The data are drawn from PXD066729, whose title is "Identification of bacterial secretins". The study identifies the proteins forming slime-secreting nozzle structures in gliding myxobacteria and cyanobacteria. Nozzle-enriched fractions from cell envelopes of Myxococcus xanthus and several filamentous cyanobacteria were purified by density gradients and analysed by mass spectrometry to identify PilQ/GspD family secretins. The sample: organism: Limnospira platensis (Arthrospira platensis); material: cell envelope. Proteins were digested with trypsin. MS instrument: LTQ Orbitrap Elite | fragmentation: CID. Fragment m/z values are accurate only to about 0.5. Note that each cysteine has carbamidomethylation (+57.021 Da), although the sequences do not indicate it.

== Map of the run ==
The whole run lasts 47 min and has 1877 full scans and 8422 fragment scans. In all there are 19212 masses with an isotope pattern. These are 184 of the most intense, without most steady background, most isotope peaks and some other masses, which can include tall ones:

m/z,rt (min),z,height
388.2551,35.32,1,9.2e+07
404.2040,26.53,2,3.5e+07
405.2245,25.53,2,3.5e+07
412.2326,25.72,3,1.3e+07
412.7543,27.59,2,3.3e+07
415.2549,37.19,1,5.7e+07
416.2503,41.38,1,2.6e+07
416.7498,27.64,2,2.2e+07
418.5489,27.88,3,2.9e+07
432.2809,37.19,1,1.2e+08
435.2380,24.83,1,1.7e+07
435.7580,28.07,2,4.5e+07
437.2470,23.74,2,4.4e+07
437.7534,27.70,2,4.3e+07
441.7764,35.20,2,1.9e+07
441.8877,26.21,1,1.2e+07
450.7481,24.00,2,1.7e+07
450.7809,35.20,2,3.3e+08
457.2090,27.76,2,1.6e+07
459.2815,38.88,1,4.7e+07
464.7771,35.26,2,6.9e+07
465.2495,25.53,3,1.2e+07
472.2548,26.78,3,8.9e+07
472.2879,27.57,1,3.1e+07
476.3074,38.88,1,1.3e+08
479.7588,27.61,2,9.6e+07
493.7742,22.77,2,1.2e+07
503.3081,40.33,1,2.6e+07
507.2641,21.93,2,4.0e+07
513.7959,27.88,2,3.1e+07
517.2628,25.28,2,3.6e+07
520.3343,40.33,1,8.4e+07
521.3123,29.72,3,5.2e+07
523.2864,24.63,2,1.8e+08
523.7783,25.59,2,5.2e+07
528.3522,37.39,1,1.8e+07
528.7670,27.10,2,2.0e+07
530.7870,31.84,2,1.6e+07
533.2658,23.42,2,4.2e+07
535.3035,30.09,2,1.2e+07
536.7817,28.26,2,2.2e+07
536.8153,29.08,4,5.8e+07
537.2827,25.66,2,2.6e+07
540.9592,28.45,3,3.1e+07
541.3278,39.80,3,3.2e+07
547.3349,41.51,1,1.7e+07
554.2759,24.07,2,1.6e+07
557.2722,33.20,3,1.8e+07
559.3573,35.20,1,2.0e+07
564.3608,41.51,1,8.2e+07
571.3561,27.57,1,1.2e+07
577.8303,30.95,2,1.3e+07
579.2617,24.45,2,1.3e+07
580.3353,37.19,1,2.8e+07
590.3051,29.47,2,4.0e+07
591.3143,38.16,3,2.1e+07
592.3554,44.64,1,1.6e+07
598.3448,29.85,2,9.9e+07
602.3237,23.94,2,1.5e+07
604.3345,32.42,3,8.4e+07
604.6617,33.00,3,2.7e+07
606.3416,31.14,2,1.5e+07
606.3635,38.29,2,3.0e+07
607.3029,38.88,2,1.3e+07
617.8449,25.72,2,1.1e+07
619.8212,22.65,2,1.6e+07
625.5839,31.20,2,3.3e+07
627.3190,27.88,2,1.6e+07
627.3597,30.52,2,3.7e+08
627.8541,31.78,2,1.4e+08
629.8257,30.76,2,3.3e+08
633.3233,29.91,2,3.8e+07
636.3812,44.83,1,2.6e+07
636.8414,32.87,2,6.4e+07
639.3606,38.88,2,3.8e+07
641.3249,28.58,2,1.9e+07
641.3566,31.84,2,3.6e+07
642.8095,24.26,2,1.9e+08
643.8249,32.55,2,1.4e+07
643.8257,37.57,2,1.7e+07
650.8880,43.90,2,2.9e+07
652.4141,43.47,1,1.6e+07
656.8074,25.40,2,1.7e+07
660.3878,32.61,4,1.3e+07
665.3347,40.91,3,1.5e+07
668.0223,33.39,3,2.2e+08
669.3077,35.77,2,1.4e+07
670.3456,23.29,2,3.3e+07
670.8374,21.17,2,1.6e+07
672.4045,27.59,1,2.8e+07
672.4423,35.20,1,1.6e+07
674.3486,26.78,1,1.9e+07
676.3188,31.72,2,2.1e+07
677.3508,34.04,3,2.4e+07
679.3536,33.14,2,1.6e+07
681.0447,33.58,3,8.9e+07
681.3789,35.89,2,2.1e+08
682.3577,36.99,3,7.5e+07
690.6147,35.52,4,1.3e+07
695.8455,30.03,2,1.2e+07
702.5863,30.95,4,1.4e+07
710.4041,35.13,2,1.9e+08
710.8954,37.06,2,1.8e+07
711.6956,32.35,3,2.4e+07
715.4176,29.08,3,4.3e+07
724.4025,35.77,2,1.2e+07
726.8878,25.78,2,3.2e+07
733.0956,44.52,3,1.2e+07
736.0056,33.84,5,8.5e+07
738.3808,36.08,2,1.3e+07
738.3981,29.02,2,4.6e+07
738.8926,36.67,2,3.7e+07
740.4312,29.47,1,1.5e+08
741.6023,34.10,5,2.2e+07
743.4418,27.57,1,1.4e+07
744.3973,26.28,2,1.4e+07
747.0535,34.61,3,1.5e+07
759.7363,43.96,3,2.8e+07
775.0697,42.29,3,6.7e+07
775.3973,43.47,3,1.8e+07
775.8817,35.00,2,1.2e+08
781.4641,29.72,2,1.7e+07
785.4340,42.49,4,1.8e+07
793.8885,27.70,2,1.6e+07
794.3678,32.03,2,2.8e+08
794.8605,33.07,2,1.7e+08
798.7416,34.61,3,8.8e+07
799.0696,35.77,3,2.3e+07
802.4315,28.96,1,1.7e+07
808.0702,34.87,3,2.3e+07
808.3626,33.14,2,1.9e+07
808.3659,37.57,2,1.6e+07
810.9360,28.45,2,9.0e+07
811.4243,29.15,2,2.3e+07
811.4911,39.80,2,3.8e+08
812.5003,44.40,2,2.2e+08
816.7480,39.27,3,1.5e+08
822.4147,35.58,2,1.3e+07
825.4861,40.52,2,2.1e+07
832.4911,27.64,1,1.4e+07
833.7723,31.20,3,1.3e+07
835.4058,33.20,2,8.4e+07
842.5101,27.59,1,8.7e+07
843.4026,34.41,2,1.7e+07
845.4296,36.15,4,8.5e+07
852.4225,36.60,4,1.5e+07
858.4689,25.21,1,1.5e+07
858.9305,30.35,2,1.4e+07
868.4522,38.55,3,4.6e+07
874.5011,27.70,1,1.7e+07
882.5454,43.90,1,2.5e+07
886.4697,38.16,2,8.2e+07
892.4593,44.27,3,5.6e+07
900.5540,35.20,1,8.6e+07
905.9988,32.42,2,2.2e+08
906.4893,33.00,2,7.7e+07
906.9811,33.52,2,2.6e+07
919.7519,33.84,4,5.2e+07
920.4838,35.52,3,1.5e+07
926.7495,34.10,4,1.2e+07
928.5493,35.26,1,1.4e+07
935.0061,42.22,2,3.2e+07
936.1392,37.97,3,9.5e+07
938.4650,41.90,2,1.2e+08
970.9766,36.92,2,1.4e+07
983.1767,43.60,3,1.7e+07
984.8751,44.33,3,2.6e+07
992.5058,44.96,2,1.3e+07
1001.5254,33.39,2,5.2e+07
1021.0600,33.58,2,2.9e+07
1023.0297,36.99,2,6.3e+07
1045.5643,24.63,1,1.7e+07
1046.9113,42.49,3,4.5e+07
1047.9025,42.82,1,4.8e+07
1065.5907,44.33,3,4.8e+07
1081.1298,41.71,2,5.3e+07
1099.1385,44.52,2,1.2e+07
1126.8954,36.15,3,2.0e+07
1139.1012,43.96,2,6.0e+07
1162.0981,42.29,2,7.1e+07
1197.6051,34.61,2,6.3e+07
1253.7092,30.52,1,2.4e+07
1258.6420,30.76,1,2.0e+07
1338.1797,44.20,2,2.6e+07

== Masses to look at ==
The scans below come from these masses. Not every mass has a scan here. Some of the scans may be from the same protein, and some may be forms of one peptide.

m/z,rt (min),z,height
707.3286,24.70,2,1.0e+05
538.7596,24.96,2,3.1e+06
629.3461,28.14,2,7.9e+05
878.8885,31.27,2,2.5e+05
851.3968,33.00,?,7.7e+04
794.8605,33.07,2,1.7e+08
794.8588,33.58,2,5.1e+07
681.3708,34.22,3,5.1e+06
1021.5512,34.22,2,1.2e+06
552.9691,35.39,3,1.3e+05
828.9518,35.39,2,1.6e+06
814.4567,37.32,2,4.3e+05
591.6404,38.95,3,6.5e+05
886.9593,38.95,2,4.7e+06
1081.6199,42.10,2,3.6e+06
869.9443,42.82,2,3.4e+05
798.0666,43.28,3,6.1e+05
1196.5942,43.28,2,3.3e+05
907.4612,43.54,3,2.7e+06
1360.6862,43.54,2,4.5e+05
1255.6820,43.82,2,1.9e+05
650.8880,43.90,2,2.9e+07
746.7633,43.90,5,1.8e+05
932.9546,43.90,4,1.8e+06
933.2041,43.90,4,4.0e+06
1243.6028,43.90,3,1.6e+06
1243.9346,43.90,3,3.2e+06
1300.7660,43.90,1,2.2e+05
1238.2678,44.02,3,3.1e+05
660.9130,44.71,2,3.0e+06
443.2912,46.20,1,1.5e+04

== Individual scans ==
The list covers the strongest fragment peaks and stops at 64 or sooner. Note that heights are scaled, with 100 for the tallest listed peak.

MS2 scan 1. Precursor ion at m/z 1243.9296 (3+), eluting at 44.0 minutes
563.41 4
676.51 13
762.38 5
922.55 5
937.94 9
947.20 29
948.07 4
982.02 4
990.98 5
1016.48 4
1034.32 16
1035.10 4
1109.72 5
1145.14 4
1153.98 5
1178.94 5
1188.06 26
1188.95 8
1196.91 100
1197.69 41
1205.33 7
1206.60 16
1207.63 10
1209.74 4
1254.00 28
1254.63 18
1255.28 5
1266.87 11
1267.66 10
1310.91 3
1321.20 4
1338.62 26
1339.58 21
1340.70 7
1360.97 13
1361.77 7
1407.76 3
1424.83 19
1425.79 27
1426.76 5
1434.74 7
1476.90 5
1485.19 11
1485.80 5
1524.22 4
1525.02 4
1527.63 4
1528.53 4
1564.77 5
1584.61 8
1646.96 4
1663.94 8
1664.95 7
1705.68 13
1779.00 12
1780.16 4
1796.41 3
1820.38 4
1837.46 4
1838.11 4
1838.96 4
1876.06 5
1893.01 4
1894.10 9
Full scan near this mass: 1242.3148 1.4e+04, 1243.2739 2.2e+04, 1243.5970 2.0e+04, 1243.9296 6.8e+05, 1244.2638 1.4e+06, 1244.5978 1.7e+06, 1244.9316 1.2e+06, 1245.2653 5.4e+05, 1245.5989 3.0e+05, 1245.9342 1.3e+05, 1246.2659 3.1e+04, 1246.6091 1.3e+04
Suggested sequence: IDDNGFVTM(ox)TIN(deam)PEVSSPGSQVGTGGDDFVLQIFR (60%) / IDDN(deam)GFVTM(ox)TINPEVSSPGSQVGTGGDDFVLQIFR (25%)
Localization is not certain.
Protein: Bifunctional pilus assembly protein PilQ/type II secretion pathway protein D (pilQ, A0A5M3T0T7, Limnospira platensis)
Annotated peaks (first sequence): 563.41: y4; 676.51: y5; 922.55: y7; 947.20: y18²⁺; 1034.32: y20²⁺; 1188.06: y23-H2O²⁺ or y23-NH3²⁺; 1196.91: y23²⁺; 1206.60: b11-NH3; 1207.63: b11-NH3 13C; 1209.74: y10; 1254.00: y24²⁺; 1266.87: y11; 1310.91: y25²⁺; 1338.62: b12; 1339.58: b12 13C; 1360.97: y26²⁺; 1424.83: y13; 1425.79: y27-H2O²⁺; 1434.74: y27²⁺; 1485.19: y28²⁺; 1564.77: b14; 1584.61: b31²⁺; 1663.94: b15; 1664.95: b15 13C; 1876.06: y18-NH3; 1893.01: y18

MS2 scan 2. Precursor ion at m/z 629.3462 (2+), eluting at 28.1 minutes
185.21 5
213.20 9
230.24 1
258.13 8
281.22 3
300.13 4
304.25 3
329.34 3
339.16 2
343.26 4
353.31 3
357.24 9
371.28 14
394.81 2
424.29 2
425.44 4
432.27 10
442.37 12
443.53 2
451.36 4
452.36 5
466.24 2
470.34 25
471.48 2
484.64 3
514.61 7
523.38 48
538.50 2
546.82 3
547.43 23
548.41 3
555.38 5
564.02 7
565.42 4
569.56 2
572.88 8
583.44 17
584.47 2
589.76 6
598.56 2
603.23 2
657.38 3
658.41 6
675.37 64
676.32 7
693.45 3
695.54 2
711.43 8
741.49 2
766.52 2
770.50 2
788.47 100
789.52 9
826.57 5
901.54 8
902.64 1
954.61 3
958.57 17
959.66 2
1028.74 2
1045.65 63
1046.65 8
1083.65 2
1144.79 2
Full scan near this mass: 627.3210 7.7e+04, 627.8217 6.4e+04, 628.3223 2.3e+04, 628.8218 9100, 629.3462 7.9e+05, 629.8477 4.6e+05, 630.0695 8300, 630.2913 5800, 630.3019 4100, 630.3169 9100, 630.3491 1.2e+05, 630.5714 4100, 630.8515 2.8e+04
Suggested sequence: IVSGIIQDQER (99%)
Protein: Bifunctional pilus assembly protein PilQ/type II secretion pathway protein D (pilQ, A0A5M3T0T7, Limnospira platensis)
Annotated peaks: 185.21: a2; 213.20: b2; 300.13: b3; 304.25: y2; 357.24: b4; 394.81: y6²⁺; 432.27: y3; 442.37: a5 or y7-H2O²⁺; 451.36: y7²⁺; 452.36: b5-H2O; 470.34: b5; 471.48: b5 13C; 523.38: y9²⁺; 547.43: y4; 548.41: y4 13C; 565.42: b6-H2O; 572.88: y10²⁺; 583.44: b6; 584.47: b6 13C; 657.38: y5-H2O; 658.41: y5-NH3; 675.37: y5; 676.32: y5 13C; 693.45: b7-H2O; 711.43: b7; 788.47: y6; 789.52: y6 13C; 826.57: b8; 901.54: y7; 902.64: y7 13C; 954.61: b9; 958.57: y8; 959.66: y8 13C; 1045.65: y9; 1046.65: y9 13C; 1083.65: b10; 1144.79: y10

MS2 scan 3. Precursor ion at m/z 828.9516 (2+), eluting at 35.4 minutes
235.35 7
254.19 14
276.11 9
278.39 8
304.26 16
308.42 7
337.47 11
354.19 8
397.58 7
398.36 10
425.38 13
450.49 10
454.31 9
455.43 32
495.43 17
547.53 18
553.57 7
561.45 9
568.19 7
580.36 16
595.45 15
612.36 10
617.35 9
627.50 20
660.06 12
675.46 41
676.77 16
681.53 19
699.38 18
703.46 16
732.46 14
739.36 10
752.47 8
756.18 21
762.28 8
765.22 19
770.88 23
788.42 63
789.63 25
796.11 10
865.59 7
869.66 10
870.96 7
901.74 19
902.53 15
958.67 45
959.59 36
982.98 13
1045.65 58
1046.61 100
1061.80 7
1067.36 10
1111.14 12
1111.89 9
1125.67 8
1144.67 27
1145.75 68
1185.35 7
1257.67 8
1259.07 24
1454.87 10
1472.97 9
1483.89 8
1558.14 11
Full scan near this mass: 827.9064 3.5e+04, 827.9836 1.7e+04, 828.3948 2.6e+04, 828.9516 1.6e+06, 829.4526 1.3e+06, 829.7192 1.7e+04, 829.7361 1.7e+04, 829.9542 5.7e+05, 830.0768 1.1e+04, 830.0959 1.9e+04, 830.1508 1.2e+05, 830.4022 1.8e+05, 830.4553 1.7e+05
Compared with scan 2, the neutral mass is about 399.21 Da heavier. The peaks in common include scan 2's y2, y4, y5, y6, y7, y8, y9 and y10. Moved by the same mass: scan 2's b2 to 612.36 (b6 here), b3 to 699.38 (b7 here), b5 to 869.66 (b9 here).
Suggested sequence: GQTLIVSGIIQDQER (99%)
Protein: Bifunctional pilus assembly protein PilQ/type II secretion pathway protein D (pilQ, A0A5M3T0T7, Limnospira platensis)
Annotated peaks: 304.26: y2; 495.43: b5-H2O; 547.53: y4; 595.45: b6-NH3; 612.36: b6; 675.46: y5; 681.53: b7-H2O; 699.38: b7; 739.36: b8-NH3; 788.42: y6; 869.66: b9; 901.74: y7; 958.67: y8; 1045.65: y9; 1144.67: y10; 1257.67: y11; 1454.87: y13-NH3 or a14

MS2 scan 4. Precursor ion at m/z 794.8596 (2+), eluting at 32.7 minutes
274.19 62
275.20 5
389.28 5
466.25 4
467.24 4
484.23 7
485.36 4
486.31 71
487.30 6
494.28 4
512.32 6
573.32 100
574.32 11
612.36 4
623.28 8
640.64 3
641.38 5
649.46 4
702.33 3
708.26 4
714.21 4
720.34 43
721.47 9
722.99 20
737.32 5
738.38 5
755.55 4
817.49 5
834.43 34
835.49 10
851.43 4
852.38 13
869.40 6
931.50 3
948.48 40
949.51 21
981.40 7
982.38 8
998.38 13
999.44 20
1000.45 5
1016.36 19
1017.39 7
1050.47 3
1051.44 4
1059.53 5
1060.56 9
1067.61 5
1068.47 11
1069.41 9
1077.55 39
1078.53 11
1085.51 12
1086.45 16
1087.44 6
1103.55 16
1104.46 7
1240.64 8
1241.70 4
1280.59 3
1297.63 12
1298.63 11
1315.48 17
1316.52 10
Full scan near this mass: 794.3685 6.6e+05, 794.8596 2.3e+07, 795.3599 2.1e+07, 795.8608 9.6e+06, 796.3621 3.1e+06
Suggested sequence: SGFGYQ(deam)NNFSPDVR (90%) / SGFGYQN(deam)NFSPDVR (5%)
Localization is not certain.
Protein: Bifunctional pilus assembly protein PilQ/type II secretion pathway protein D (pilQ, A0A5M3T0T7, Limnospira platensis)
Annotated peaks (first sequence): 274.19: y2; 389.28: y3; 484.23: a5; 486.31: y4; 487.30: y4 13C; 494.28: b5-H2O; 512.32: b5; 573.32: y5; 574.32: y5 13C; 623.28: b6-H2O; 641.38: b6; 649.46: y11²⁺; 702.33: y6-H2O; 720.34: y6; 721.47: y6 13C; 722.99: y12²⁺; 737.32: b7-H2O; 738.38: b7-NH3; 817.49: y7-NH3; 834.43: y7; 835.49: y7 13C; 851.43: b8-H2O; 852.38: b8-NH3; 869.40: b8; 931.50: y8-NH3; 948.48: y8; 949.51: y8 13C; 998.38: b9-H2O; 999.44: b9-NH3; 1000.45: b9-NH3 13C; 1016.36: b9; 1017.39: b9 13C; 1059.53: y9-H2O; 1060.56: y9-NH3; 1077.55: y9; 1078.53: y9 13C; 1085.51: b10-H2O; 1086.45: b10-NH3; 1087.44: b10-NH3 13C; 1103.55: b10; 1104.46: b10 13C; 1240.64: y10; 1241.70: y10 13C; 1280.59: y11-NH3; 1297.63: y11; 1298.63: y11 13C; 1315.48: b12; 1316.52: b12 13C

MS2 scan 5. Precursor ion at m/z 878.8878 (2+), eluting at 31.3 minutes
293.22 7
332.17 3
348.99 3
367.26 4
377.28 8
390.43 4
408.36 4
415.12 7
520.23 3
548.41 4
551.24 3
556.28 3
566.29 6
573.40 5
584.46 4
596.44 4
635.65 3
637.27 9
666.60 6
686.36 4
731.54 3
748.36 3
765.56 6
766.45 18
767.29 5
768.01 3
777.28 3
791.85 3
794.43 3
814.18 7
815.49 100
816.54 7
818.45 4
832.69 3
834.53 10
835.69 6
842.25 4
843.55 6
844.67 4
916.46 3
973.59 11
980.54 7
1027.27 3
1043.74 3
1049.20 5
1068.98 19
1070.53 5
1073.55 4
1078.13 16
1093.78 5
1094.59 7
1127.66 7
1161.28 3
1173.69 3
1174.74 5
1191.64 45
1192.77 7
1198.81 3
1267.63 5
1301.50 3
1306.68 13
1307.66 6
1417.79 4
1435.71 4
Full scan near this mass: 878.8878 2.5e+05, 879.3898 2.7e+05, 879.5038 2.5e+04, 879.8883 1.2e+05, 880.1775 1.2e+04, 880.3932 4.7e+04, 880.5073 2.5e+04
Suggested sequence: GTYEDPNTIEM(ox)LSDR (99%)
Protein: Penicillin-binding protein activator LpoB (MXAN_5684, Q1D0K1, Myxococcus xanthus)
Annotated peaks: 377.28: y3; 566.29: b5; 596.44: y10²⁺; 637.27: y5; 748.36: y6-H2O; 766.45: y6; 767.29: y6 13C; 777.28: b7; 973.59: b9-H2O; 980.54: y8; 1094.59: y9; 1173.69: y10-H2O; 1191.64: y10; 1192.77: y10 13C; 1267.63: b11; 1306.68: y11; 1307.66: y11 13C; 1417.79: y12-H2O; 1435.71: y12

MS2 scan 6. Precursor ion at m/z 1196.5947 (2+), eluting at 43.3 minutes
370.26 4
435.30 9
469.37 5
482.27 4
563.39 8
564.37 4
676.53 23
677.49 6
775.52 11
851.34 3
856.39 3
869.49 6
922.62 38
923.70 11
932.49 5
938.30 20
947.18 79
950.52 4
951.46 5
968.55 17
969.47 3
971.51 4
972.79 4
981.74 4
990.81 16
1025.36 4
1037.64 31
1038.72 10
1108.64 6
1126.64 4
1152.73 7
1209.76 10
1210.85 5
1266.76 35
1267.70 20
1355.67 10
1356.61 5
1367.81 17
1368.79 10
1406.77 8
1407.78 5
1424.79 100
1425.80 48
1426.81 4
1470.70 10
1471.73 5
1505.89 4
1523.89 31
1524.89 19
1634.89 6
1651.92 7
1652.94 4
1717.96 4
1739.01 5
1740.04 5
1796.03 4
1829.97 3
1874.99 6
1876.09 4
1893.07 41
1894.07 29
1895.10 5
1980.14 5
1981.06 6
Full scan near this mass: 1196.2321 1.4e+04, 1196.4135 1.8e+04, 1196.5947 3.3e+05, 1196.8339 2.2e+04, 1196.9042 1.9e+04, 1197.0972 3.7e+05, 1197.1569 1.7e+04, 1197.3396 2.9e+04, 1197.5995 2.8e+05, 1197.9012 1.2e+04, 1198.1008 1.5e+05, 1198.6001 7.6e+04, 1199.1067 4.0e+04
Suggested sequence: PEVSSPGSQVGTGGDDFVLQIFR (99%)
Protein: Bifunctional pilus assembly protein PilQ/type II secretion pathway protein D (pilQ, A0A5M3T0T7, Limnospira platensis)
Annotated peaks: 435.30: y3; 482.27: b5-H2O; 563.39: y4; 564.37: y4 13C; 676.53: y5; 677.49: y5 13C; 775.52: y6; 851.34: b9-H2O; 869.49: b9; 922.62: y7; 923.70: y7 13C; 938.30: y18-H2O²⁺; 947.18: y18²⁺; 950.52: b10-H2O; 951.46: b10-NH3; 968.55: b10; 969.47: b10 13C; 981.74: y19-H2O²⁺; 990.81: y19²⁺; 1037.64: y8; 1038.72: y8 13C; 1108.64: b12-H2O; 1126.64: b12; 1152.73: y9; 1209.76: y10; 1210.85: y10 13C; 1266.76: y11; 1267.70: y11 13C; 1355.67: b15; 1356.61: b15 13C; 1367.81: y12; 1368.79: y12 13C; 1406.77: y13-H2O; 1424.79: y13; 1425.80: y13 13C; 1470.70: b16; 1471.73: b16 13C; 1505.89: y14-H2O; 1523.89: y14; 1524.89: y14 13C; 1634.89: y15-NH3; 1651.92: y15; 1652.94: y15 13C; 1739.01: y16; 1740.04: y16 13C; 1796.03: y17; 1829.97: b19; 1874.99: y18-H2O; 1893.07: y18; 1894.07: y18 13C; 1980.14: y19; 1981.06: y19 13C

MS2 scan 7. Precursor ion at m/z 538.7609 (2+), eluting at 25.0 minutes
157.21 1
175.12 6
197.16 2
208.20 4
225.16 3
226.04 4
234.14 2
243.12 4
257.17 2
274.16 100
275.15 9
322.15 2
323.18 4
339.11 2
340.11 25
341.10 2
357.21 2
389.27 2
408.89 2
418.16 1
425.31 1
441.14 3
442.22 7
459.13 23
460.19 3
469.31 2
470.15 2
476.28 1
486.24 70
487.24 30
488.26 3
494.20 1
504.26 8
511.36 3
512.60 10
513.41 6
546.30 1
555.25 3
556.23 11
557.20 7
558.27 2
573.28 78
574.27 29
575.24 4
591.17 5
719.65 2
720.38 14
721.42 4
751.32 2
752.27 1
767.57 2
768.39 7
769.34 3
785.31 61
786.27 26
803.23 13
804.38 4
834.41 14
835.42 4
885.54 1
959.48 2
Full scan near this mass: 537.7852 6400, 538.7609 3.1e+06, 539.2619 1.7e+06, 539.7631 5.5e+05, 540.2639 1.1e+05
Against scan 4, the neutral mass is about 512.20 Da lighter. Recurring here: scan 4's y2, y3, y4, y5, y6 and y7. Shifted by that mass: that scan's b8 to 357.21 (b3 here), b9 to 504.26 (b4 here), b10 to 591.17 (b5 here), b12 to 803.23 (b7 here).
Suggested sequence: QNNFSPDVR (99%)
Protein: Bifunctional pilus assembly protein PilQ/type II secretion pathway protein D (pilQ, A0A5M3T0T7, Limnospira platensis)
Annotated peaks: 175.12: y1; 225.16: b2-H2O; 226.04: b2-NH3; 243.12: b2; 257.17: y2-NH3; 274.16: y2; 340.11: b3-NH3; 357.21: b3; 389.27: y3; 486.24: y4; 487.24: y4 13C; 504.26: b4; 555.25: y5-H2O; 556.23: y5-NH3; 573.28: y5; 574.27: y5 13C; 591.17: b5; 720.38: y6; 721.42: y6 13C; 785.31: b7-H2O; 803.23: b7; 804.38: b7 13C; 834.41: y7; 835.42: y7 13C

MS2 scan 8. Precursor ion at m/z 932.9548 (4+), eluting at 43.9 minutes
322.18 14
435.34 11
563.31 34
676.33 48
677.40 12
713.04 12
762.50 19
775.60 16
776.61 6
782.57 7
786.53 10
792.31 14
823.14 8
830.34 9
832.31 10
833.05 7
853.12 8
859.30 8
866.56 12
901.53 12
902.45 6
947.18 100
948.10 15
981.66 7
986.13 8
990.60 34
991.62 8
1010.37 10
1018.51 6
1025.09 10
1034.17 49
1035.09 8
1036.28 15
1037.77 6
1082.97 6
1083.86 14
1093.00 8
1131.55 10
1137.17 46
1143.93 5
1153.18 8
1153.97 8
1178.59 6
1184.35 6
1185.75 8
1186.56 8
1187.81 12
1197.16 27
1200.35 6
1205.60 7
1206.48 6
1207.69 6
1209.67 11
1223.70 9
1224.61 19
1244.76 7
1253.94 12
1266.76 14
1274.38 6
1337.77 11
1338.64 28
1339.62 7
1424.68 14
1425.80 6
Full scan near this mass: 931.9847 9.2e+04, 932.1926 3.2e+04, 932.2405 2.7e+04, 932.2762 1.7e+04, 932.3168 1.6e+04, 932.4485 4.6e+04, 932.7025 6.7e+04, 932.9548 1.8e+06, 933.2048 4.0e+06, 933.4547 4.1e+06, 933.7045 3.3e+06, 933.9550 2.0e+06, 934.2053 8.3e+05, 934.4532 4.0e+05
Against scan 6, the neutral mass is about 1336.62 Da heavier. Shared peaks include that scan's y5, y6, y8, y10, y11, y13, y18²⁺ and y19²⁺.
Suggested sequence: IDDNGFVTM(ox)TINPEVSSPGSQVGTGGDDFVLQIFR (90%)
Protein: Bifunctional pilus assembly protein PilQ/type II secretion pathway protein D (pilQ, A0A5M3T0T7, Limnospira platensis)
Annotated peaks: 322.18: y2; 435.34: y3; 563.31: y4; 676.33: y5; 677.40: y5 13C; 713.04: y13²⁺; 762.50: y14²⁺; 775.60: y6; 776.61: y6 13C; 947.18: y18²⁺; 990.60: y19²⁺; 1025.09: y20-H2O²⁺; 1034.17: y20²⁺; 1037.77: y8; 1083.86: y21²⁺; 1143.93: b22-H2O²⁺; 1153.18: b22²⁺; 1187.81: y23-H2O²⁺; 1205.60: b11-H2O; 1209.67: y10; 1223.70: b11; 1244.76: y24-H2O²⁺; 1253.94: y24²⁺; 1266.76: y11; 1337.77: b12 or b27-H2O²⁺; 1424.68: y13; 1425.80: y13 13C

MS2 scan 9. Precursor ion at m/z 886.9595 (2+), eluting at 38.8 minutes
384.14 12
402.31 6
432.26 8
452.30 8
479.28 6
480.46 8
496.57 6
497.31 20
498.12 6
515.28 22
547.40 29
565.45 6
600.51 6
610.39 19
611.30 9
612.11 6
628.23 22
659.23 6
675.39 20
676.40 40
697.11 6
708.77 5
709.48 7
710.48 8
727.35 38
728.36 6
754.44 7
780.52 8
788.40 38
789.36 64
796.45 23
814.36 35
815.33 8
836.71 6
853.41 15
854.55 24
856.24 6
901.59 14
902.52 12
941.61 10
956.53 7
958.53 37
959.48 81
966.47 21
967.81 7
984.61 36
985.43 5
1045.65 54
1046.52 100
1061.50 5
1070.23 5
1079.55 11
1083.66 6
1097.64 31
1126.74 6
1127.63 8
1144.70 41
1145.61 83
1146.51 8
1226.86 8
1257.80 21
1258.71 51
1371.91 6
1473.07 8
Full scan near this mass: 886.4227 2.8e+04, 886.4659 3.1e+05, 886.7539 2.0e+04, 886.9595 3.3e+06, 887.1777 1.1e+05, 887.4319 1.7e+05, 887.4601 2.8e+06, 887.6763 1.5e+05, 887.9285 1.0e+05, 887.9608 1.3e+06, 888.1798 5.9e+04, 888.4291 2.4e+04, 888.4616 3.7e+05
Against scan 2, the neutral mass is about 515.23 Da heavier. Recurring here: scan 2's y3 and y4. Shifted by that mass: scan 2's b7 to 1226.86 (b12 here).
Suggested sequence: DGQTLIVSGIIQ(deam)DQER (95%)
Protein: Bifunctional pilus assembly protein PilQ/type II secretion pathway protein D (pilQ, A0A5M3T0T7, Limnospira platensis)
Annotated peaks: 384.14: b4-H2O; 402.31: b4; 432.26: y3; 480.46: y8²⁺; 497.31: b5-H2O; 515.28: b5; 547.40: y4; 610.39: b6-H2O; 628.23: b6; 659.23: y5-NH3; 676.40: y5; 709.48: b7-H2O; 710.48: b7-NH3; 727.35: b7; 728.36: b7 13C; 789.36: y6; 796.45: b8-H2O; 814.36: b8; 815.33: b8 13C; 853.41: b9-H2O; 902.52: y7; 956.53: a10; 959.48: y8; 966.47: b10-H2O; 984.61: b10; 985.43: b10 13C; 1046.52: y9; 1079.55: b11-H2O; 1097.64: b11; 1127.63: y10-H2O; 1145.61: y10; 1146.51: y10 13C; 1226.86: b12; 1258.71: y11; 1371.91: y12

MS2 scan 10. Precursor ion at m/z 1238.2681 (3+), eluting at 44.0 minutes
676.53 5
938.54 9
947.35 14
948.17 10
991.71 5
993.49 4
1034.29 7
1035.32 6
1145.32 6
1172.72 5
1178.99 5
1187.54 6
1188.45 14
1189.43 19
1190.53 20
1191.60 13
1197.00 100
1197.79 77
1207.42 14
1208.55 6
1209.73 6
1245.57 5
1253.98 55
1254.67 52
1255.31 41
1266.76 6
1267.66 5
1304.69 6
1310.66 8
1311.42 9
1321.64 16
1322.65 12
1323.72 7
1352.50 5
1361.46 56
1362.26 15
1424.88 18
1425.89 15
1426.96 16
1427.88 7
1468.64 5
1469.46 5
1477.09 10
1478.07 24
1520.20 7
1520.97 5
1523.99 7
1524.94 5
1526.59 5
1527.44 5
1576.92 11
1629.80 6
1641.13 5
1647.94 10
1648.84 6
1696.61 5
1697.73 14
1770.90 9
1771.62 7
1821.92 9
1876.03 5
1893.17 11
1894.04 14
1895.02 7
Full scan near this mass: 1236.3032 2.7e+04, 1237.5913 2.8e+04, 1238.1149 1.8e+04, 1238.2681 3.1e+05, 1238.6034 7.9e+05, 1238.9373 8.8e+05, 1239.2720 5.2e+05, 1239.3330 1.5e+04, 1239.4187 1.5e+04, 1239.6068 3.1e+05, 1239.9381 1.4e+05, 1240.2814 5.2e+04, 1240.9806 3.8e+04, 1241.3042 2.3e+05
Against scan 8, this peptide measures about 16.01 Da lighter. Recurring here: that scan's y5, y11, y13, y18²⁺, y20²⁺ and y24²⁺. Moved by the same mass, divided by the ion's charge: scan 8's b11 to 1207.42, b22²⁺ to 1145.32.
Suggested sequence: IDDNGFVTMTINPEVSSPGSQVGTGGDDFVLQIFR (90%)
Protein: Bifunctional pilus assembly protein PilQ/type II secretion pathway protein D (pilQ, A0A5M3T0T7, Limnospira platensis)
Annotated peaks: 676.53: y5; 947.35: y18²⁺; 993.49: b9; 1034.29: y20²⁺; 1145.32: b22²⁺; 1190.53: b11-NH3; 1191.60: b11-NH3 13C; 1197.00: y23²⁺; 1207.42: b11; 1208.55: b11 13C; 1253.98: y24²⁺; 1266.76: y11; 1267.66: y11 13C; 1304.69: b12-NH3; 1321.64: b12; 1322.65: b12 13C; 1424.88: y13; 1425.89: y13 13C; 1477.09: y28²⁺; 1523.99: y14; 1524.94: y14 13C; 1526.59: y29²⁺; 1629.80: b15-NH3; 1696.61: b33²⁺; 1876.03: y18-NH3; 1893.17: y18; 1894.04: y18 13C

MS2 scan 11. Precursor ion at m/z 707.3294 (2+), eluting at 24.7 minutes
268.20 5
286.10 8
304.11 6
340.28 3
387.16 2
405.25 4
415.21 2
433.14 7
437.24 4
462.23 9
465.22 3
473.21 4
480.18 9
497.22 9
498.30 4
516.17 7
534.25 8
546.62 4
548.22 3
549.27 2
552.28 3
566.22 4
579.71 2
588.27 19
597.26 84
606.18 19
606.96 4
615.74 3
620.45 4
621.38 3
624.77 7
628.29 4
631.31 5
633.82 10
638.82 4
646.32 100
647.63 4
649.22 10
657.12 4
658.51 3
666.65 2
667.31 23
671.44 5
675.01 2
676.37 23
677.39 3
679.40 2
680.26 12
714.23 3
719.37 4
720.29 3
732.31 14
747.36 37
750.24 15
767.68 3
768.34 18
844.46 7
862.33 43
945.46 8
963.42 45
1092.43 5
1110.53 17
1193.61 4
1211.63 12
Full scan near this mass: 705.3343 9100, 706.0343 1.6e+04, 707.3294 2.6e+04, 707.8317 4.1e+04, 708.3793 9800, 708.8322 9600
Suggested sequence: TTTFTDTPSGTRE (99%)
Protein: Bifunctional pilus assembly protein PilQ/type II secretion pathway protein D (pilQ, A0A5M3T0T7, Limnospira platensis)
Annotated peaks: 387.16: y3-H2O; 405.25: y3; 433.14: b4-H2O; 462.23: y4; 534.25: b5-H2O; 549.27: y5; 552.28: b5; 597.26: y11-H2O²⁺; 606.18: y11²⁺; 628.29: y6-H2O; 633.82: b12²⁺; 646.32: y6; 649.22: b6-H2O; 667.31: b6; 747.36: y7; 750.24: b7-H2O; 768.34: b7; 844.46: y8-H2O; 862.33: y8; 945.46: y9-H2O; 963.42: y9; 1110.53: y10 or b11; 1193.61: y11-H2O; 1211.63: y11

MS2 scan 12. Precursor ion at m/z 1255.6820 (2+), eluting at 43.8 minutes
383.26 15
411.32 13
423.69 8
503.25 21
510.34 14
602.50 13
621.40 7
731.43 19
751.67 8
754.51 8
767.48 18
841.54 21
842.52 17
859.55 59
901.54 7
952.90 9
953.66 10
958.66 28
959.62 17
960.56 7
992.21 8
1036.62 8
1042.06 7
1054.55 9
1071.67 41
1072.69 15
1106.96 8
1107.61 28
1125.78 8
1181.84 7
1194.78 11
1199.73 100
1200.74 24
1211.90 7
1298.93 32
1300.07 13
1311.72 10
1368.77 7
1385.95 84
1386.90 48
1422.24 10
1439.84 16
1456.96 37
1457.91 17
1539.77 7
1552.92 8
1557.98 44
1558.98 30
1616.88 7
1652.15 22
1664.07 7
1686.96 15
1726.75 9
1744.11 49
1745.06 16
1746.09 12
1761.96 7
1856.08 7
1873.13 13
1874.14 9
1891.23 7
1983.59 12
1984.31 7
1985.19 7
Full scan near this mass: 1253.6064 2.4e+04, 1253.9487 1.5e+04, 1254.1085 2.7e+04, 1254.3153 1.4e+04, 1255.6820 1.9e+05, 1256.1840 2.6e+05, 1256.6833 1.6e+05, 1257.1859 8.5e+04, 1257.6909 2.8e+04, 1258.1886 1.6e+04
Suggested sequence: PTLVVQEGETASVQLVQEVLQSR (99%)
Protein: Bifunctional pilus assembly protein PilQ/type II secretion pathway protein D (pilQ, A0A5M3T0T7, Limnospira platensis)
Annotated peaks: 383.26: a4; 411.32: b4; 503.25: y4; 510.34: b5; 602.50: y5; 621.40: b6-NH3; 731.43: y6; 767.48: b7; 841.54: y7-H2O; 859.55: y7; 953.66: b9; 958.66: y8; 959.62: y8 13C; 992.21: y18-H2O²⁺; 1036.62: b10-H2O; 1054.55: b10; 1071.67: y9; 1072.69: y9 13C; 1107.61: b11-H2O; 1125.78: b11; 1181.84: y10-H2O; 1194.78: b12-H2O; 1199.73: y10; 1200.74: y10 13C; 1298.93: y11; 1300.07: y11 13C; 1311.72: b13; 1368.77: y12-NH3; 1385.95: y12; 1386.90: y12 13C; 1439.84: b14; 1456.96: y13; 1457.91: y13 13C; 1552.92: b15; 1557.98: y14; 1558.98: y14 13C; 1686.96: y15; 1744.11: y16; 1745.06: y16 13C; 1761.96: b17-H2O; 1856.08: y17-NH3; 1873.13: y17; 1874.14: y17 13C; 1891.23: b18-H2O

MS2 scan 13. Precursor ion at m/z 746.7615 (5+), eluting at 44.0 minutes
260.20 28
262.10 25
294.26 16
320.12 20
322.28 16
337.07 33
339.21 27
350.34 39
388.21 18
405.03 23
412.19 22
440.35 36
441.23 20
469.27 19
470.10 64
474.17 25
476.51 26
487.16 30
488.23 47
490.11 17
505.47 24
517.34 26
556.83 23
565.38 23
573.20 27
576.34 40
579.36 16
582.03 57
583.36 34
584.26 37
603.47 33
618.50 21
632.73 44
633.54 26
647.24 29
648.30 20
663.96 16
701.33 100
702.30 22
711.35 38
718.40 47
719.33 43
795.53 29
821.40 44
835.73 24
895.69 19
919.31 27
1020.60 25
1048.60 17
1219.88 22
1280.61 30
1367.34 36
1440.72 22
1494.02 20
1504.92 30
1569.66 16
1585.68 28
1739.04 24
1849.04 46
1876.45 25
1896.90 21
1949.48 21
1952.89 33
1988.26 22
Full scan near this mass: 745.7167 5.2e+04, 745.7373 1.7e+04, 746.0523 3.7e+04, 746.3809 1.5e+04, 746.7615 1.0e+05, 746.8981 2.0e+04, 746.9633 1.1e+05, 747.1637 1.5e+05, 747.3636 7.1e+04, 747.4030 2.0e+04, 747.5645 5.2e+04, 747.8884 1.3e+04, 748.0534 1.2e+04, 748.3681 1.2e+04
Suggested sequence: none found

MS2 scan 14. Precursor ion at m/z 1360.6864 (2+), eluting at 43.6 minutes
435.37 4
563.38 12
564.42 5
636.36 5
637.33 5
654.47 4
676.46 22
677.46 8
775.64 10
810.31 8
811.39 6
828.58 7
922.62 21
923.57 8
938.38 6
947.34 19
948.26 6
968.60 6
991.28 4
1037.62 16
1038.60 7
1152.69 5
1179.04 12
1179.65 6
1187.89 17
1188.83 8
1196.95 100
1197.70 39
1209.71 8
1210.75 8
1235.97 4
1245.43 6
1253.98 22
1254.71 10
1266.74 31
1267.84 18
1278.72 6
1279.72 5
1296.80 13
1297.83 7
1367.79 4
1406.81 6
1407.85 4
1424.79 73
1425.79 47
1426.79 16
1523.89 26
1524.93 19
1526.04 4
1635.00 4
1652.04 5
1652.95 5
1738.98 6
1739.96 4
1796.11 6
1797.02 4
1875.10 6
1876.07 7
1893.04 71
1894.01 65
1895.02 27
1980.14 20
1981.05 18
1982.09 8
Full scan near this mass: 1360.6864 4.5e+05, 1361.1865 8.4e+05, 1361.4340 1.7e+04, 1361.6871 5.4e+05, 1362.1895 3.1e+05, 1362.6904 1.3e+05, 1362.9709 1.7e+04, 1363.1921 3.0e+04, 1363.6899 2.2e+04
Compared with scan 6, this peptide measures about 328.18 Da heavier. Shared peaks include that scan's y13, y14, y15, y16, y17, y18, y18²⁺ and y19. Moved by the same mass: that scan's b9 to 1197.70 (b12 here), b10 to 1296.80 (b13 here).
Suggested sequence: TINPEVSSPGSQVGTGGDDFVLQIFR (99%)
Protein: Bifunctional pilus assembly protein PilQ/type II secretion pathway protein D (pilQ, A0A5M3T0T7, Limnospira platensis)
Annotated peaks: 435.37: y3; 563.38: y4; 564.42: y4 13C; 636.36: b6-H2O; 637.33: b6-NH3; 654.47: b6; 676.46: y5; 677.46: y5 13C; 775.64: y6; 828.58: b8; 922.62: y7; 923.57: y7 13C; 947.34: y18²⁺; 1037.62: y8; 1038.60: y8 13C; 1152.69: y9; 1179.65: b12-H2O; 1187.89: y23-H2O²⁺; 1196.95: y23²⁺; 1197.70: b12; 1209.71: y10; 1210.75: y10 13C; 1253.98: y24²⁺; 1266.74: y11; 1267.84: y11 13C; 1278.72: b13-H2O; 1296.80: b13; 1297.83: b13 13C; 1367.79: y12; 1406.81: y13-H2O; 1424.79: y13; 1425.79: y13 13C; 1523.89: y14; 1524.93: y14 13C; 1635.00: y15-NH3; 1652.04: y15; 1652.95: y15 13C; 1738.98: y16; 1739.96: y16 13C; 1796.11: y17; 1797.02: y17 13C; 1875.10: y18-H2O; 1893.04: y18; 1894.01: y18 13C; 1980.14: y19; 1981.05: y19 13C

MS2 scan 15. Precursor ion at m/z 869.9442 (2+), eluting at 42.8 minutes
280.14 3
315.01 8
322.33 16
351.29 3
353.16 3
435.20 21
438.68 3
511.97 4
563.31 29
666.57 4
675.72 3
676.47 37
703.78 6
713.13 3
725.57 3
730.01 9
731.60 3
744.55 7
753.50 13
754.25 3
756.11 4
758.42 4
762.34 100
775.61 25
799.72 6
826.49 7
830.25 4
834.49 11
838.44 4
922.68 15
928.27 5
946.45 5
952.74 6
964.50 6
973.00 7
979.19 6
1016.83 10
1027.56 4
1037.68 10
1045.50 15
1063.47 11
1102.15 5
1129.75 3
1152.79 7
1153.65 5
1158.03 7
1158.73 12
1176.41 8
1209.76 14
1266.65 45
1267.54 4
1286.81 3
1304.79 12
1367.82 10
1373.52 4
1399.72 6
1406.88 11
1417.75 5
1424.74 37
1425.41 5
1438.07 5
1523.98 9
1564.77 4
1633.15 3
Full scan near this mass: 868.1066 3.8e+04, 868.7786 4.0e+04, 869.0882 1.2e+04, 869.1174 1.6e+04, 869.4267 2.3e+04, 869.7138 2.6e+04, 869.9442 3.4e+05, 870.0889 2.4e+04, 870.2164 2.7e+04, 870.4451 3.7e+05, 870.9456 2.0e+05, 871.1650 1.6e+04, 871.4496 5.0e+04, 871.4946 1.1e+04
Compared with scan 6, this peptide measures about 653.30 Da lighter. The peaks in common include that scan's y7, y8, y9, y10, y11, y12, y13 and y14.
Suggested sequence: SQVGTGGDDFVLQIFR (99%)
Protein: Bifunctional pilus assembly protein PilQ/type II secretion pathway protein D (pilQ, A0A5M3T0T7, Limnospira platensis)
Annotated peaks: 322.33: y2; 435.20: y3; 563.31: y4; 676.47: y5; 713.13: y13²⁺; 753.50: y14-H2O²⁺; 758.42: y6-NH3; 762.34: y14²⁺; 775.61: y6; 826.49: y15²⁺; 922.68: y7; 946.45: b10-H2O; 964.50: b10; 1037.68: y8; 1045.50: b11-H2O; 1063.47: b11; 1152.79: y9; 1153.65: y9 13C; 1158.73: b12-H2O; 1209.76: y10; 1266.65: y11; 1267.54: y11 13C; 1286.81: b13-H2O; 1304.79: b13; 1367.82: y12; 1399.72: b14-H2O; 1406.88: y13-H2O; 1417.75: b14; 1424.74: y13; 1523.98: y14; 1564.77: b15

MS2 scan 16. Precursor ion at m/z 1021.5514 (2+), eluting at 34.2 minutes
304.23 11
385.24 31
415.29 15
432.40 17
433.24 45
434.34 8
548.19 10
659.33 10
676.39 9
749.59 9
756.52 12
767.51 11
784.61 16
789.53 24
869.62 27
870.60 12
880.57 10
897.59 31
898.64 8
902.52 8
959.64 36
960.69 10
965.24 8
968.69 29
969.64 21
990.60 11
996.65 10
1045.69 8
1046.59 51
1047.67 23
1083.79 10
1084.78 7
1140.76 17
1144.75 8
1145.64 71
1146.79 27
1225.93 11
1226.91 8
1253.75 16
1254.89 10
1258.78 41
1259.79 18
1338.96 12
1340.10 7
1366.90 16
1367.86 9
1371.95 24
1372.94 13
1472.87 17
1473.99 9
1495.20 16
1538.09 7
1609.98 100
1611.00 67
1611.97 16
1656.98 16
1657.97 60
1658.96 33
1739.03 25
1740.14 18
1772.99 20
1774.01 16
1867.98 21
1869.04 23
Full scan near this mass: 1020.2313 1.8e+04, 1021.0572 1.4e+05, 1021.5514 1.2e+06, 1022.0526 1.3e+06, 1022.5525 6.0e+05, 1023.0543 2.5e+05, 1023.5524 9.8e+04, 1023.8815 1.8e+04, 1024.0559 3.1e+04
Against scan 9, this peptide measures about 269.18 Da heavier. Shared peaks include that scan's y5, y6, y7, y8, y9, y10, y11 and y12. Moved by the same mass: that scan's b5 to 784.61 (b7 here), b6 to 897.59 (b8 here), b7 to 996.65 (b9 here), b8 to 1083.79 (b10 here), b10 to 1253.75 (b12 here).
Suggested sequence: LRDGQTLIVSGIIQDQ(deam)ER (95%)
Protein: Bifunctional pilus assembly protein PilQ/type II secretion pathway protein D (pilQ, A0A5M3T0T7, Limnospira platensis)
Annotated peaks: 304.23: y2; 385.24: b3; 415.29: y3-H2O; 433.24: y3; 434.34: y3 13C; 548.19: y4; 659.33: y5-NH3; 676.39: y5; 756.52: a7; 767.51: b7-NH3; 784.61: b7; 789.53: y6; 869.62: a8; 880.57: b8-NH3; 897.59: b8; 898.64: b8 13C; 902.52: y7; 959.64: y8; 960.69: y8 13C; 965.24: y17²⁺; 968.69: a9; 996.65: b9; 1046.59: y9; 1047.67: y9 13C; 1083.79: b10; 1084.78: b10 13C; 1140.76: b11; 1145.64: y10; 1146.79: y10 13C; 1253.75: b12; 1254.89: b12 13C; 1258.78: y11; 1259.79: y11 13C; 1366.90: b13; 1367.86: b13 13C; 1371.95: y12; 1372.94: y12 13C; 1472.87: y13; 1473.99: y13 13C; 1609.98: b15; 1611.00: b15 13C; 1657.97: y15; 1658.96: y15 13C; 1739.03: b16; 1740.14: b16 13C; 1772.99: y16; 1774.01: y16 13C; 1867.98: b17; 1869.04: b17 13C

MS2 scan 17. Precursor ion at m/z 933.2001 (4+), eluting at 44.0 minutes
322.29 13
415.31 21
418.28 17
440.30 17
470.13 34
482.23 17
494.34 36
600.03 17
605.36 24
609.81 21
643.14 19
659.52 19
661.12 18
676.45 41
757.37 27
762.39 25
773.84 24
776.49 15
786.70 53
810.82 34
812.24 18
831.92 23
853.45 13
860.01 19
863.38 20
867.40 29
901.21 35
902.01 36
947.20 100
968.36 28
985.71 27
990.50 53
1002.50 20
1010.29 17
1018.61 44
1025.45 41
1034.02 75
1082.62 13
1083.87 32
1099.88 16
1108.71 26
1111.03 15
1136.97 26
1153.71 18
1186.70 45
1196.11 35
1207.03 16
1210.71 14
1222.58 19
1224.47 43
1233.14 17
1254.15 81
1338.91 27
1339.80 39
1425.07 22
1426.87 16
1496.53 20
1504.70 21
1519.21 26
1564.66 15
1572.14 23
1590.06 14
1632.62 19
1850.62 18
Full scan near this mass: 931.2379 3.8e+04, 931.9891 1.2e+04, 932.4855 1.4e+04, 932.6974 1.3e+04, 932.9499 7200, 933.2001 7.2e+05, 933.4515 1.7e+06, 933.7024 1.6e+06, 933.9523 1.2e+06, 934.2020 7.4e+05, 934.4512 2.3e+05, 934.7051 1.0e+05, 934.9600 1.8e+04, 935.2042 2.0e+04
Against scan 8, the neutral mass is about 0.98 Da heavier. The peaks in common include scan 8's y2, y5, y18²⁺, y19²⁺, y20²⁺ and y21²⁺.
Suggested sequence: IDDN(deam)GFVTM(ox)TINPEVSSPGSQVGTGGDDFVLQIFR (70%) / IDDNGFVTM(ox)TIN(deam)PEVSSPGSQVGTGGDDFVLQIFR (5%)
Localization is not certain.
Protein: Bifunctional pilus assembly protein PilQ/type II secretion pathway protein D (pilQ, A0A5M3T0T7, Limnospira platensis), if the peptide is right
Annotated peaks (first sequence): 322.29: y2; 418.28: y3-NH3; 605.36: y10²⁺; 676.45: y5; 762.39: b7; 863.38: b8; 947.20: y18²⁺; 968.36: b18²⁺; 990.50: y19²⁺; 1010.29: b9; 1034.02: y20²⁺; 1083.87: y21²⁺; 1153.71: b22²⁺; 1224.47: b11; 1564.66: b14

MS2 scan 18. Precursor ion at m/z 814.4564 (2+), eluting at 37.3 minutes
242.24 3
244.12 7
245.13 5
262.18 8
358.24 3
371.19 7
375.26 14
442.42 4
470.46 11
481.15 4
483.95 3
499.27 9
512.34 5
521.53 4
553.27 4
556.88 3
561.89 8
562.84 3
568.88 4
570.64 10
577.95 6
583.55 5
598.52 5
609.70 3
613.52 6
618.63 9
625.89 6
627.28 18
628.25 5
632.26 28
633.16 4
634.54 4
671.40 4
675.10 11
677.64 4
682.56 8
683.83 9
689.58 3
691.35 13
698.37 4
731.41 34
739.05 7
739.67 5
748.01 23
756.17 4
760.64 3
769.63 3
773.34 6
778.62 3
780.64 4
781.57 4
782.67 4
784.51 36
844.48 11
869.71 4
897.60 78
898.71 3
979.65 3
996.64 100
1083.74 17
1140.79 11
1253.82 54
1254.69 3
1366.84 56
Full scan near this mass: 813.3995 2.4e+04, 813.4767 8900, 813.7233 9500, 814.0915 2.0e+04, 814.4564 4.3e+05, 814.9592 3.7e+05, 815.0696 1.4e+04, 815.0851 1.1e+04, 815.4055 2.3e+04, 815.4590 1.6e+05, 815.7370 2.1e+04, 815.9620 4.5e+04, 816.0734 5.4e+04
Against scan 16, this peptide measures about 414.19 Da lighter. The peaks in common include that scan's b7, b8, b9, b10, b11, b12 and b13. Shifted by that mass: scan 16's y5 to 262.18 (y2 here), y6 to 375.26 (y3 here), y9 to 632.26 (y6 here), y10 to 731.41 (y7 here), y11 to 844.48 (y8 here).
Suggested sequence: LRDGQTLIVSGIIQD (99%)
Protein: Bifunctional pilus assembly protein PilQ/type II secretion pathway protein D (pilQ, A0A5M3T0T7, Limnospira platensis)
Annotated peaks: 242.24: a2; 244.12: y2-H2O; 262.18: y2; 358.24: y3-NH3; 375.26: y3; 442.42: b4; 470.46: y4-H2O or y9-H2O²⁺; 553.27: b5-NH3; 561.89: b11-H2O²⁺; 618.63: b12-H2O²⁺; 632.26: y6; 633.16: y6 13C; 671.40: b6; 675.10: b13-H2O²⁺; 731.41: y7; 748.01: b14²⁺; 784.51: b7; 844.48: y8; 897.60: b8; 898.71: b8 13C; 979.65: b9-NH3; 996.64: b9; 1083.74: b10; 1140.79: b11; 1253.82: b12; 1254.69: b12 13C; 1366.84: b13

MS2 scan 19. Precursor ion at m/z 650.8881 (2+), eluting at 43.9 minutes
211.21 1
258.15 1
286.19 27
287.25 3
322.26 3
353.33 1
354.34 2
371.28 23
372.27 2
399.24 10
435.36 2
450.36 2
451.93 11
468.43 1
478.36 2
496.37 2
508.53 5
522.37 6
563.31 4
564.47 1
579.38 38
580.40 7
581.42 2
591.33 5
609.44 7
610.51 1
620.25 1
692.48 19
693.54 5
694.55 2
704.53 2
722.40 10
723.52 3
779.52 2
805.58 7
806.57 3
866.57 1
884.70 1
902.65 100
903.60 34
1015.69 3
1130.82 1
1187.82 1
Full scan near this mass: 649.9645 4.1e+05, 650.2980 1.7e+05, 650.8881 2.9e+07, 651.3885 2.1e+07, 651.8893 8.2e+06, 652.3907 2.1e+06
Suggested sequence: LGDLPILGSLFR (99%)
Protein: Bifunctional pilus assembly protein PilQ/type II secretion pathway protein D (pilQ, A0A5M3T0T7, Limnospira platensis)
Annotated peaks: 286.19: b3; 322.26: y2; 371.28: a4; 399.24: b4; 435.36: y3; 451.93: y8²⁺; 478.36: b5-H2O; 496.37: b5; 508.53: y9²⁺; 522.37: y4; 579.38: y5; 580.40: y5 13C; 591.33: b6-H2O; 609.44: b6; 610.51: b6 13C; 692.48: y6; 693.54: y6 13C; 704.53: b7-H2O; 722.40: b7; 723.52: b7 13C; 779.52: b8; 805.58: y7; 806.57: y7 13C; 866.57: b9; 902.65: y8; 903.60: y8 13C; 1015.69: y9

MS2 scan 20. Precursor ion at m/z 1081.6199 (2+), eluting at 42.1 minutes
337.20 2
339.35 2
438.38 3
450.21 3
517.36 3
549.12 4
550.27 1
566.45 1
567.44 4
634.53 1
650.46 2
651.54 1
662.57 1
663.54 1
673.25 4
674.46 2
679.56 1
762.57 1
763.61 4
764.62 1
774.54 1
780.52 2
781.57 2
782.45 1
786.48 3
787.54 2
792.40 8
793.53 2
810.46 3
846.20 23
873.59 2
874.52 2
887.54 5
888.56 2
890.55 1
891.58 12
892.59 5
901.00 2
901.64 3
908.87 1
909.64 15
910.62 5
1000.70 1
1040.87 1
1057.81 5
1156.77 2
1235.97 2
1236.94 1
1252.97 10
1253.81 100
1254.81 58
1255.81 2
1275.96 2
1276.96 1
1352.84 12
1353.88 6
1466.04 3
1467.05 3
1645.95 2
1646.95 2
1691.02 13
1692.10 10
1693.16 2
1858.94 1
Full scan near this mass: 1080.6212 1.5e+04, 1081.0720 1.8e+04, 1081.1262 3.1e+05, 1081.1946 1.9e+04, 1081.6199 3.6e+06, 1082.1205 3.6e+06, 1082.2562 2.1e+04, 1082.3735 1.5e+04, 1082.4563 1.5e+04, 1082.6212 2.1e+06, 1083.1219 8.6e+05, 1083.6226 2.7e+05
Suggested sequence: ETIQPQLVPVGLTLGVNVQ(deam)R (70%) / ETIQPQLVPVGLTLGVN(deam)VQR (25%)
Localization is not certain.
Protein: Bifunctional pilus assembly protein PilQ/type II secretion pathway protein D (pilQ, A0A5M3T0T7, Limnospira platensis)
Annotated peaks (first sequence): 517.36: y4; 786.48: y7; 787.54: y7 13C; 792.40: b7-H2O; 810.46: b7; 846.20: y16²⁺; 887.54: y8; 888.56: y8 13C; 891.58: b8-H2O; 901.00: y17-H2O²⁺; 909.64: b8; 910.62: b8 13C; 1057.81: y10; 1253.81: y12; 1254.81: y12 13C; 1352.84: y13; 1353.88: y13 13C; 1466.04: y14; 1467.05: y14 13C; 1691.02: y16; 1692.10: y16 13C

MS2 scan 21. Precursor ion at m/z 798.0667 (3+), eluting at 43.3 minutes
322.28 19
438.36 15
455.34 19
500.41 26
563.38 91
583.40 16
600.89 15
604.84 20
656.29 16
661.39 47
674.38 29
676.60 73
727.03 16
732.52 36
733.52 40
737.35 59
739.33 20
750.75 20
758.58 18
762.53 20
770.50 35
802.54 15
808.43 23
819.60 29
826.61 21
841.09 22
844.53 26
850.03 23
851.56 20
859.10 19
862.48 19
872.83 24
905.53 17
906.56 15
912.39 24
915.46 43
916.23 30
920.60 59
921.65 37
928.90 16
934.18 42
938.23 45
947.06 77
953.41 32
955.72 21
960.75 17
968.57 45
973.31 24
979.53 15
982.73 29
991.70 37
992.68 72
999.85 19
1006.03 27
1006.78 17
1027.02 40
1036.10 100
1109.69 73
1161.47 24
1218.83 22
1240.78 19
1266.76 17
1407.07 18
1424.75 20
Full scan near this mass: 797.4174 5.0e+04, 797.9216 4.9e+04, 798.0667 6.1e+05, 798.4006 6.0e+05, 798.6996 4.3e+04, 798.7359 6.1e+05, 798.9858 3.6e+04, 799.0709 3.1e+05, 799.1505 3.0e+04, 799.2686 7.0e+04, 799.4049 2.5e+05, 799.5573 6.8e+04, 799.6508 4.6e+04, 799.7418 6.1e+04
The same neutral mass as scan 6, in a different charge state and at about the same time. The peaks in common include that scan's b10, y4, y5, y11, y13 and y18²⁺.
Suggested sequence: PEVSSPGSQVGTGGDDFVLQIFR (90%)
Protein: Bifunctional pilus assembly protein PilQ/type II secretion pathway protein D (pilQ, A0A5M3T0T7, Limnospira platensis)
Annotated peaks: 322.28: y2; 500.41: b5; 563.38: y4; 583.40: b13-H2O²⁺; 676.60: y5; 727.03: b16-H2O²⁺; 758.58: y6-NH3; 762.53: y14²⁺; 826.61: y15²⁺; 850.03: b18-H2O²⁺; 851.56: b9-H2O; 859.10: b18²⁺; 905.53: y7-NH3; 915.46: b19²⁺; 947.06: y18²⁺; 968.57: b10; 979.53: b20²⁺; 1027.02: b21-H2O²⁺; 1036.10: b21²⁺; 1109.69: b22²⁺; 1240.78: b14; 1266.76: y11; 1424.75: y13

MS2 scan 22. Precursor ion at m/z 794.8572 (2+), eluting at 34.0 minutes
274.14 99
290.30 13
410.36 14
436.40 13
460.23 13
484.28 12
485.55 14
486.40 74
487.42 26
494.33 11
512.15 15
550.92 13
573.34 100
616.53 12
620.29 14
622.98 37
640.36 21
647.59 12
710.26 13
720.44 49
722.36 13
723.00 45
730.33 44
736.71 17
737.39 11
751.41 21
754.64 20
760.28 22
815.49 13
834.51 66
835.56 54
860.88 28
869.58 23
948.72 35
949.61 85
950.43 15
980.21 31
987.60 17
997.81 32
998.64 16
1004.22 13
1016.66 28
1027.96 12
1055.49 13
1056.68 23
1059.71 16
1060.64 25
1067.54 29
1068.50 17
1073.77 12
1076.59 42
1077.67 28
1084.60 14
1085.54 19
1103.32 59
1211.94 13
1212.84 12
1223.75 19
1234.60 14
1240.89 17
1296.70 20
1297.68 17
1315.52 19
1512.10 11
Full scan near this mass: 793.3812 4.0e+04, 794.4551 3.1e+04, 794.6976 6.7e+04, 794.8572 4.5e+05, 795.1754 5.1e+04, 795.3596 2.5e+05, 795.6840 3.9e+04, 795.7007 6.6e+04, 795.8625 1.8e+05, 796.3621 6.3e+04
The same precursor as scan 4. A modification may sit on another residue here, which would move the fragments between the two sites. The peaks in common include that scan's b10, b12, y2, y4, y5, y6, y10 and y12²⁺.
Suggested sequence: SGFGYQNN(deam)FSPDVR (70%) / SGFGYQN(deam)NFSPDVR (30%)
Localization is not certain.
Protein: Bifunctional pilus assembly protein PilQ/type II secretion pathway protein D (pilQ, A0A5M3T0T7, Limnospira platensis)
Annotated peaks (first sequence): 274.14: y2; 484.28: a5; 486.40: y4; 487.42: y4 13C; 494.33: b5-H2O; 512.15: b5; 573.34: y5; 640.36: b6; 720.44: y6; 723.00: y12²⁺; 737.39: b7-NH3; 751.41: y13²⁺; 754.64: b7; 835.56: y7; 869.58: b8; 949.61: y8; 950.43: y8 13C; 1016.66: b9; 1060.64: y9-NH3; 1085.54: b10-H2O; 1103.32: b10; 1223.75: y10-NH3; 1240.89: y10; 1315.52: b12

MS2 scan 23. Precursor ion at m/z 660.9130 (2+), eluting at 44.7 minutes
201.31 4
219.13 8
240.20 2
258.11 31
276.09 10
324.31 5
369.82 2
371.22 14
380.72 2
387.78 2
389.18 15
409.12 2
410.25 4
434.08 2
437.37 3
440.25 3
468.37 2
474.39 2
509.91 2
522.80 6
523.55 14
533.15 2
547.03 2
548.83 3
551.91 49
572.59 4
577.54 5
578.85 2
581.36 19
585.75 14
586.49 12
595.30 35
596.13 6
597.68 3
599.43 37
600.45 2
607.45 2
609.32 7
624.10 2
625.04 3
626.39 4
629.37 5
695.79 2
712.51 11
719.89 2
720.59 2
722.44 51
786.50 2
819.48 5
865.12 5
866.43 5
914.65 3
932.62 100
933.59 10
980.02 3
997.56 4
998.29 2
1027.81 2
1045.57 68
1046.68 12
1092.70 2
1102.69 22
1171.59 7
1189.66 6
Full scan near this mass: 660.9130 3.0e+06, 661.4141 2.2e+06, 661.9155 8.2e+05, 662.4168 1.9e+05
Suggested sequence: IPLLGDLPILGSL (99%)
Protein: Bifunctional pilus assembly protein PilQ/type II secretion pathway protein D (pilQ, A0A5M3T0T7, Limnospira platensis)
Annotated peaks: 219.13: y2; 258.11: y3-H2O; 276.09: y3; 324.31: b3; 371.22: y4-H2O; 389.18: y4; 437.37: b4; 581.36: y6-H2O or a6; 599.43: y6; 600.45: y6 13C; 609.32: b6; 712.51: y7; 722.44: b7; 819.48: b8; 866.43: y9-H2O; 914.65: b9-H2O; 932.62: b9; 933.59: b9 13C; 997.56: y10; 1045.57: b10; 1046.68: b10 13C; 1092.70: y11-H2O; 1102.69: b11

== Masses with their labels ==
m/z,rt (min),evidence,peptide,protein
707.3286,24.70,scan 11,TTTFTDTPSGTRE,pilQ
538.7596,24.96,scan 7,QNNFSPDVR,pilQ
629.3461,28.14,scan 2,IVSGIIQDQER,pilQ
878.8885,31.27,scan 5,GTYEDPNTIEM(ox)LSDR,Penicillin-binding protein activator LpoB (Q1D0K1)
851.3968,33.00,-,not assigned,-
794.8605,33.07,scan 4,SGFGYQ(deam)NNFSPDVR (site uncertain),pilQ
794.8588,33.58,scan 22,SGFGYQNN(deam)FSPDVR (site uncertain),pilQ
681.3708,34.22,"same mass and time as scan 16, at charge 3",LRDGQTLIVSGIIQDQ(deam)ER,pilQ
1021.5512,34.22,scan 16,LRDGQTLIVSGIIQDQ(deam)ER,pilQ
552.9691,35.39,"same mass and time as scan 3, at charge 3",GQTLIVSGIIQDQER,pilQ
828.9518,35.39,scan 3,GQTLIVSGIIQDQER,pilQ
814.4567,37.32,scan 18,LRDGQTLIVSGIIQD,pilQ
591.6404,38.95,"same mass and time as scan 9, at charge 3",DGQTLIVSGIIQ(deam)DQER,pilQ
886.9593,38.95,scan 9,DGQTLIVSGIIQ(deam)DQER,pilQ
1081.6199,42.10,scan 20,ETIQPQLVPVGLTLGVNVQ(deam)R (site uncertain),pilQ
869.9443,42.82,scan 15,SQVGTGGDDFVLQIFR,pilQ
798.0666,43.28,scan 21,PEVSSPGSQVGTGGDDFVLQIFR,pilQ
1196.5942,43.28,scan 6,PEVSSPGSQVGTGGDDFVLQIFR,pilQ
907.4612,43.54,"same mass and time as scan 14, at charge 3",TINPEVSSPGSQVGTGGDDFVLQIFR,pilQ
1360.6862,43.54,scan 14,TINPEVSSPGSQVGTGGDDFVLQIFR,pilQ
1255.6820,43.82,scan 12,PTLVVQEGETASVQLVQEVLQSR,pilQ
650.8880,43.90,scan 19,LGDLPILGSLFR,pilQ
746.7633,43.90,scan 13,not assigned,-
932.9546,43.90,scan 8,IDDNGFVTM(ox)TINPEVSSPGSQVGTGGDDFVLQIFR,pilQ
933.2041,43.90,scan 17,IDDN(deam)GFVTM(ox)TINPEVSSPGSQVGTGGDDFVLQIFR (uncertain),"pilQ, if the peptide is right"
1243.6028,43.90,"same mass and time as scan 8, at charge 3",IDDNGFVTM(ox)TINPEVSSPGSQVGTGGDDFVLQIFR,pilQ
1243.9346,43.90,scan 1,IDDNGFVTM(ox)TIN(deam)PEVSSPGSQVGTGGDDFVLQIFR (site uncertain),pilQ
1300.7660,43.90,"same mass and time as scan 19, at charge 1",LGDLPILGSLFR,pilQ
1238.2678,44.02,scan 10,IDDNGFVTMTINPEVSSPGSQVGTGGDDFVLQIFR,pilQ
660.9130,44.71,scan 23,IPLLGDLPILGSL,pilQ
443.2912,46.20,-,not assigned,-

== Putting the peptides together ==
- Scans 1, 2, 3, 4, 6, 7, 8, 9, 10, 11, 12, 14, 15, 16, 18, 19, 20, 21, 22 and 23: 16 peptides of Bifunctional pilus assembly protein PilQ/type II secretion pathway protein D (pilQ, A0A5M3T0T7, Limnospira platensis). These scans cover residues 604-693, 703-720, 726-740 and 766-779 of its 785 residues. Scan 17 may belong here too.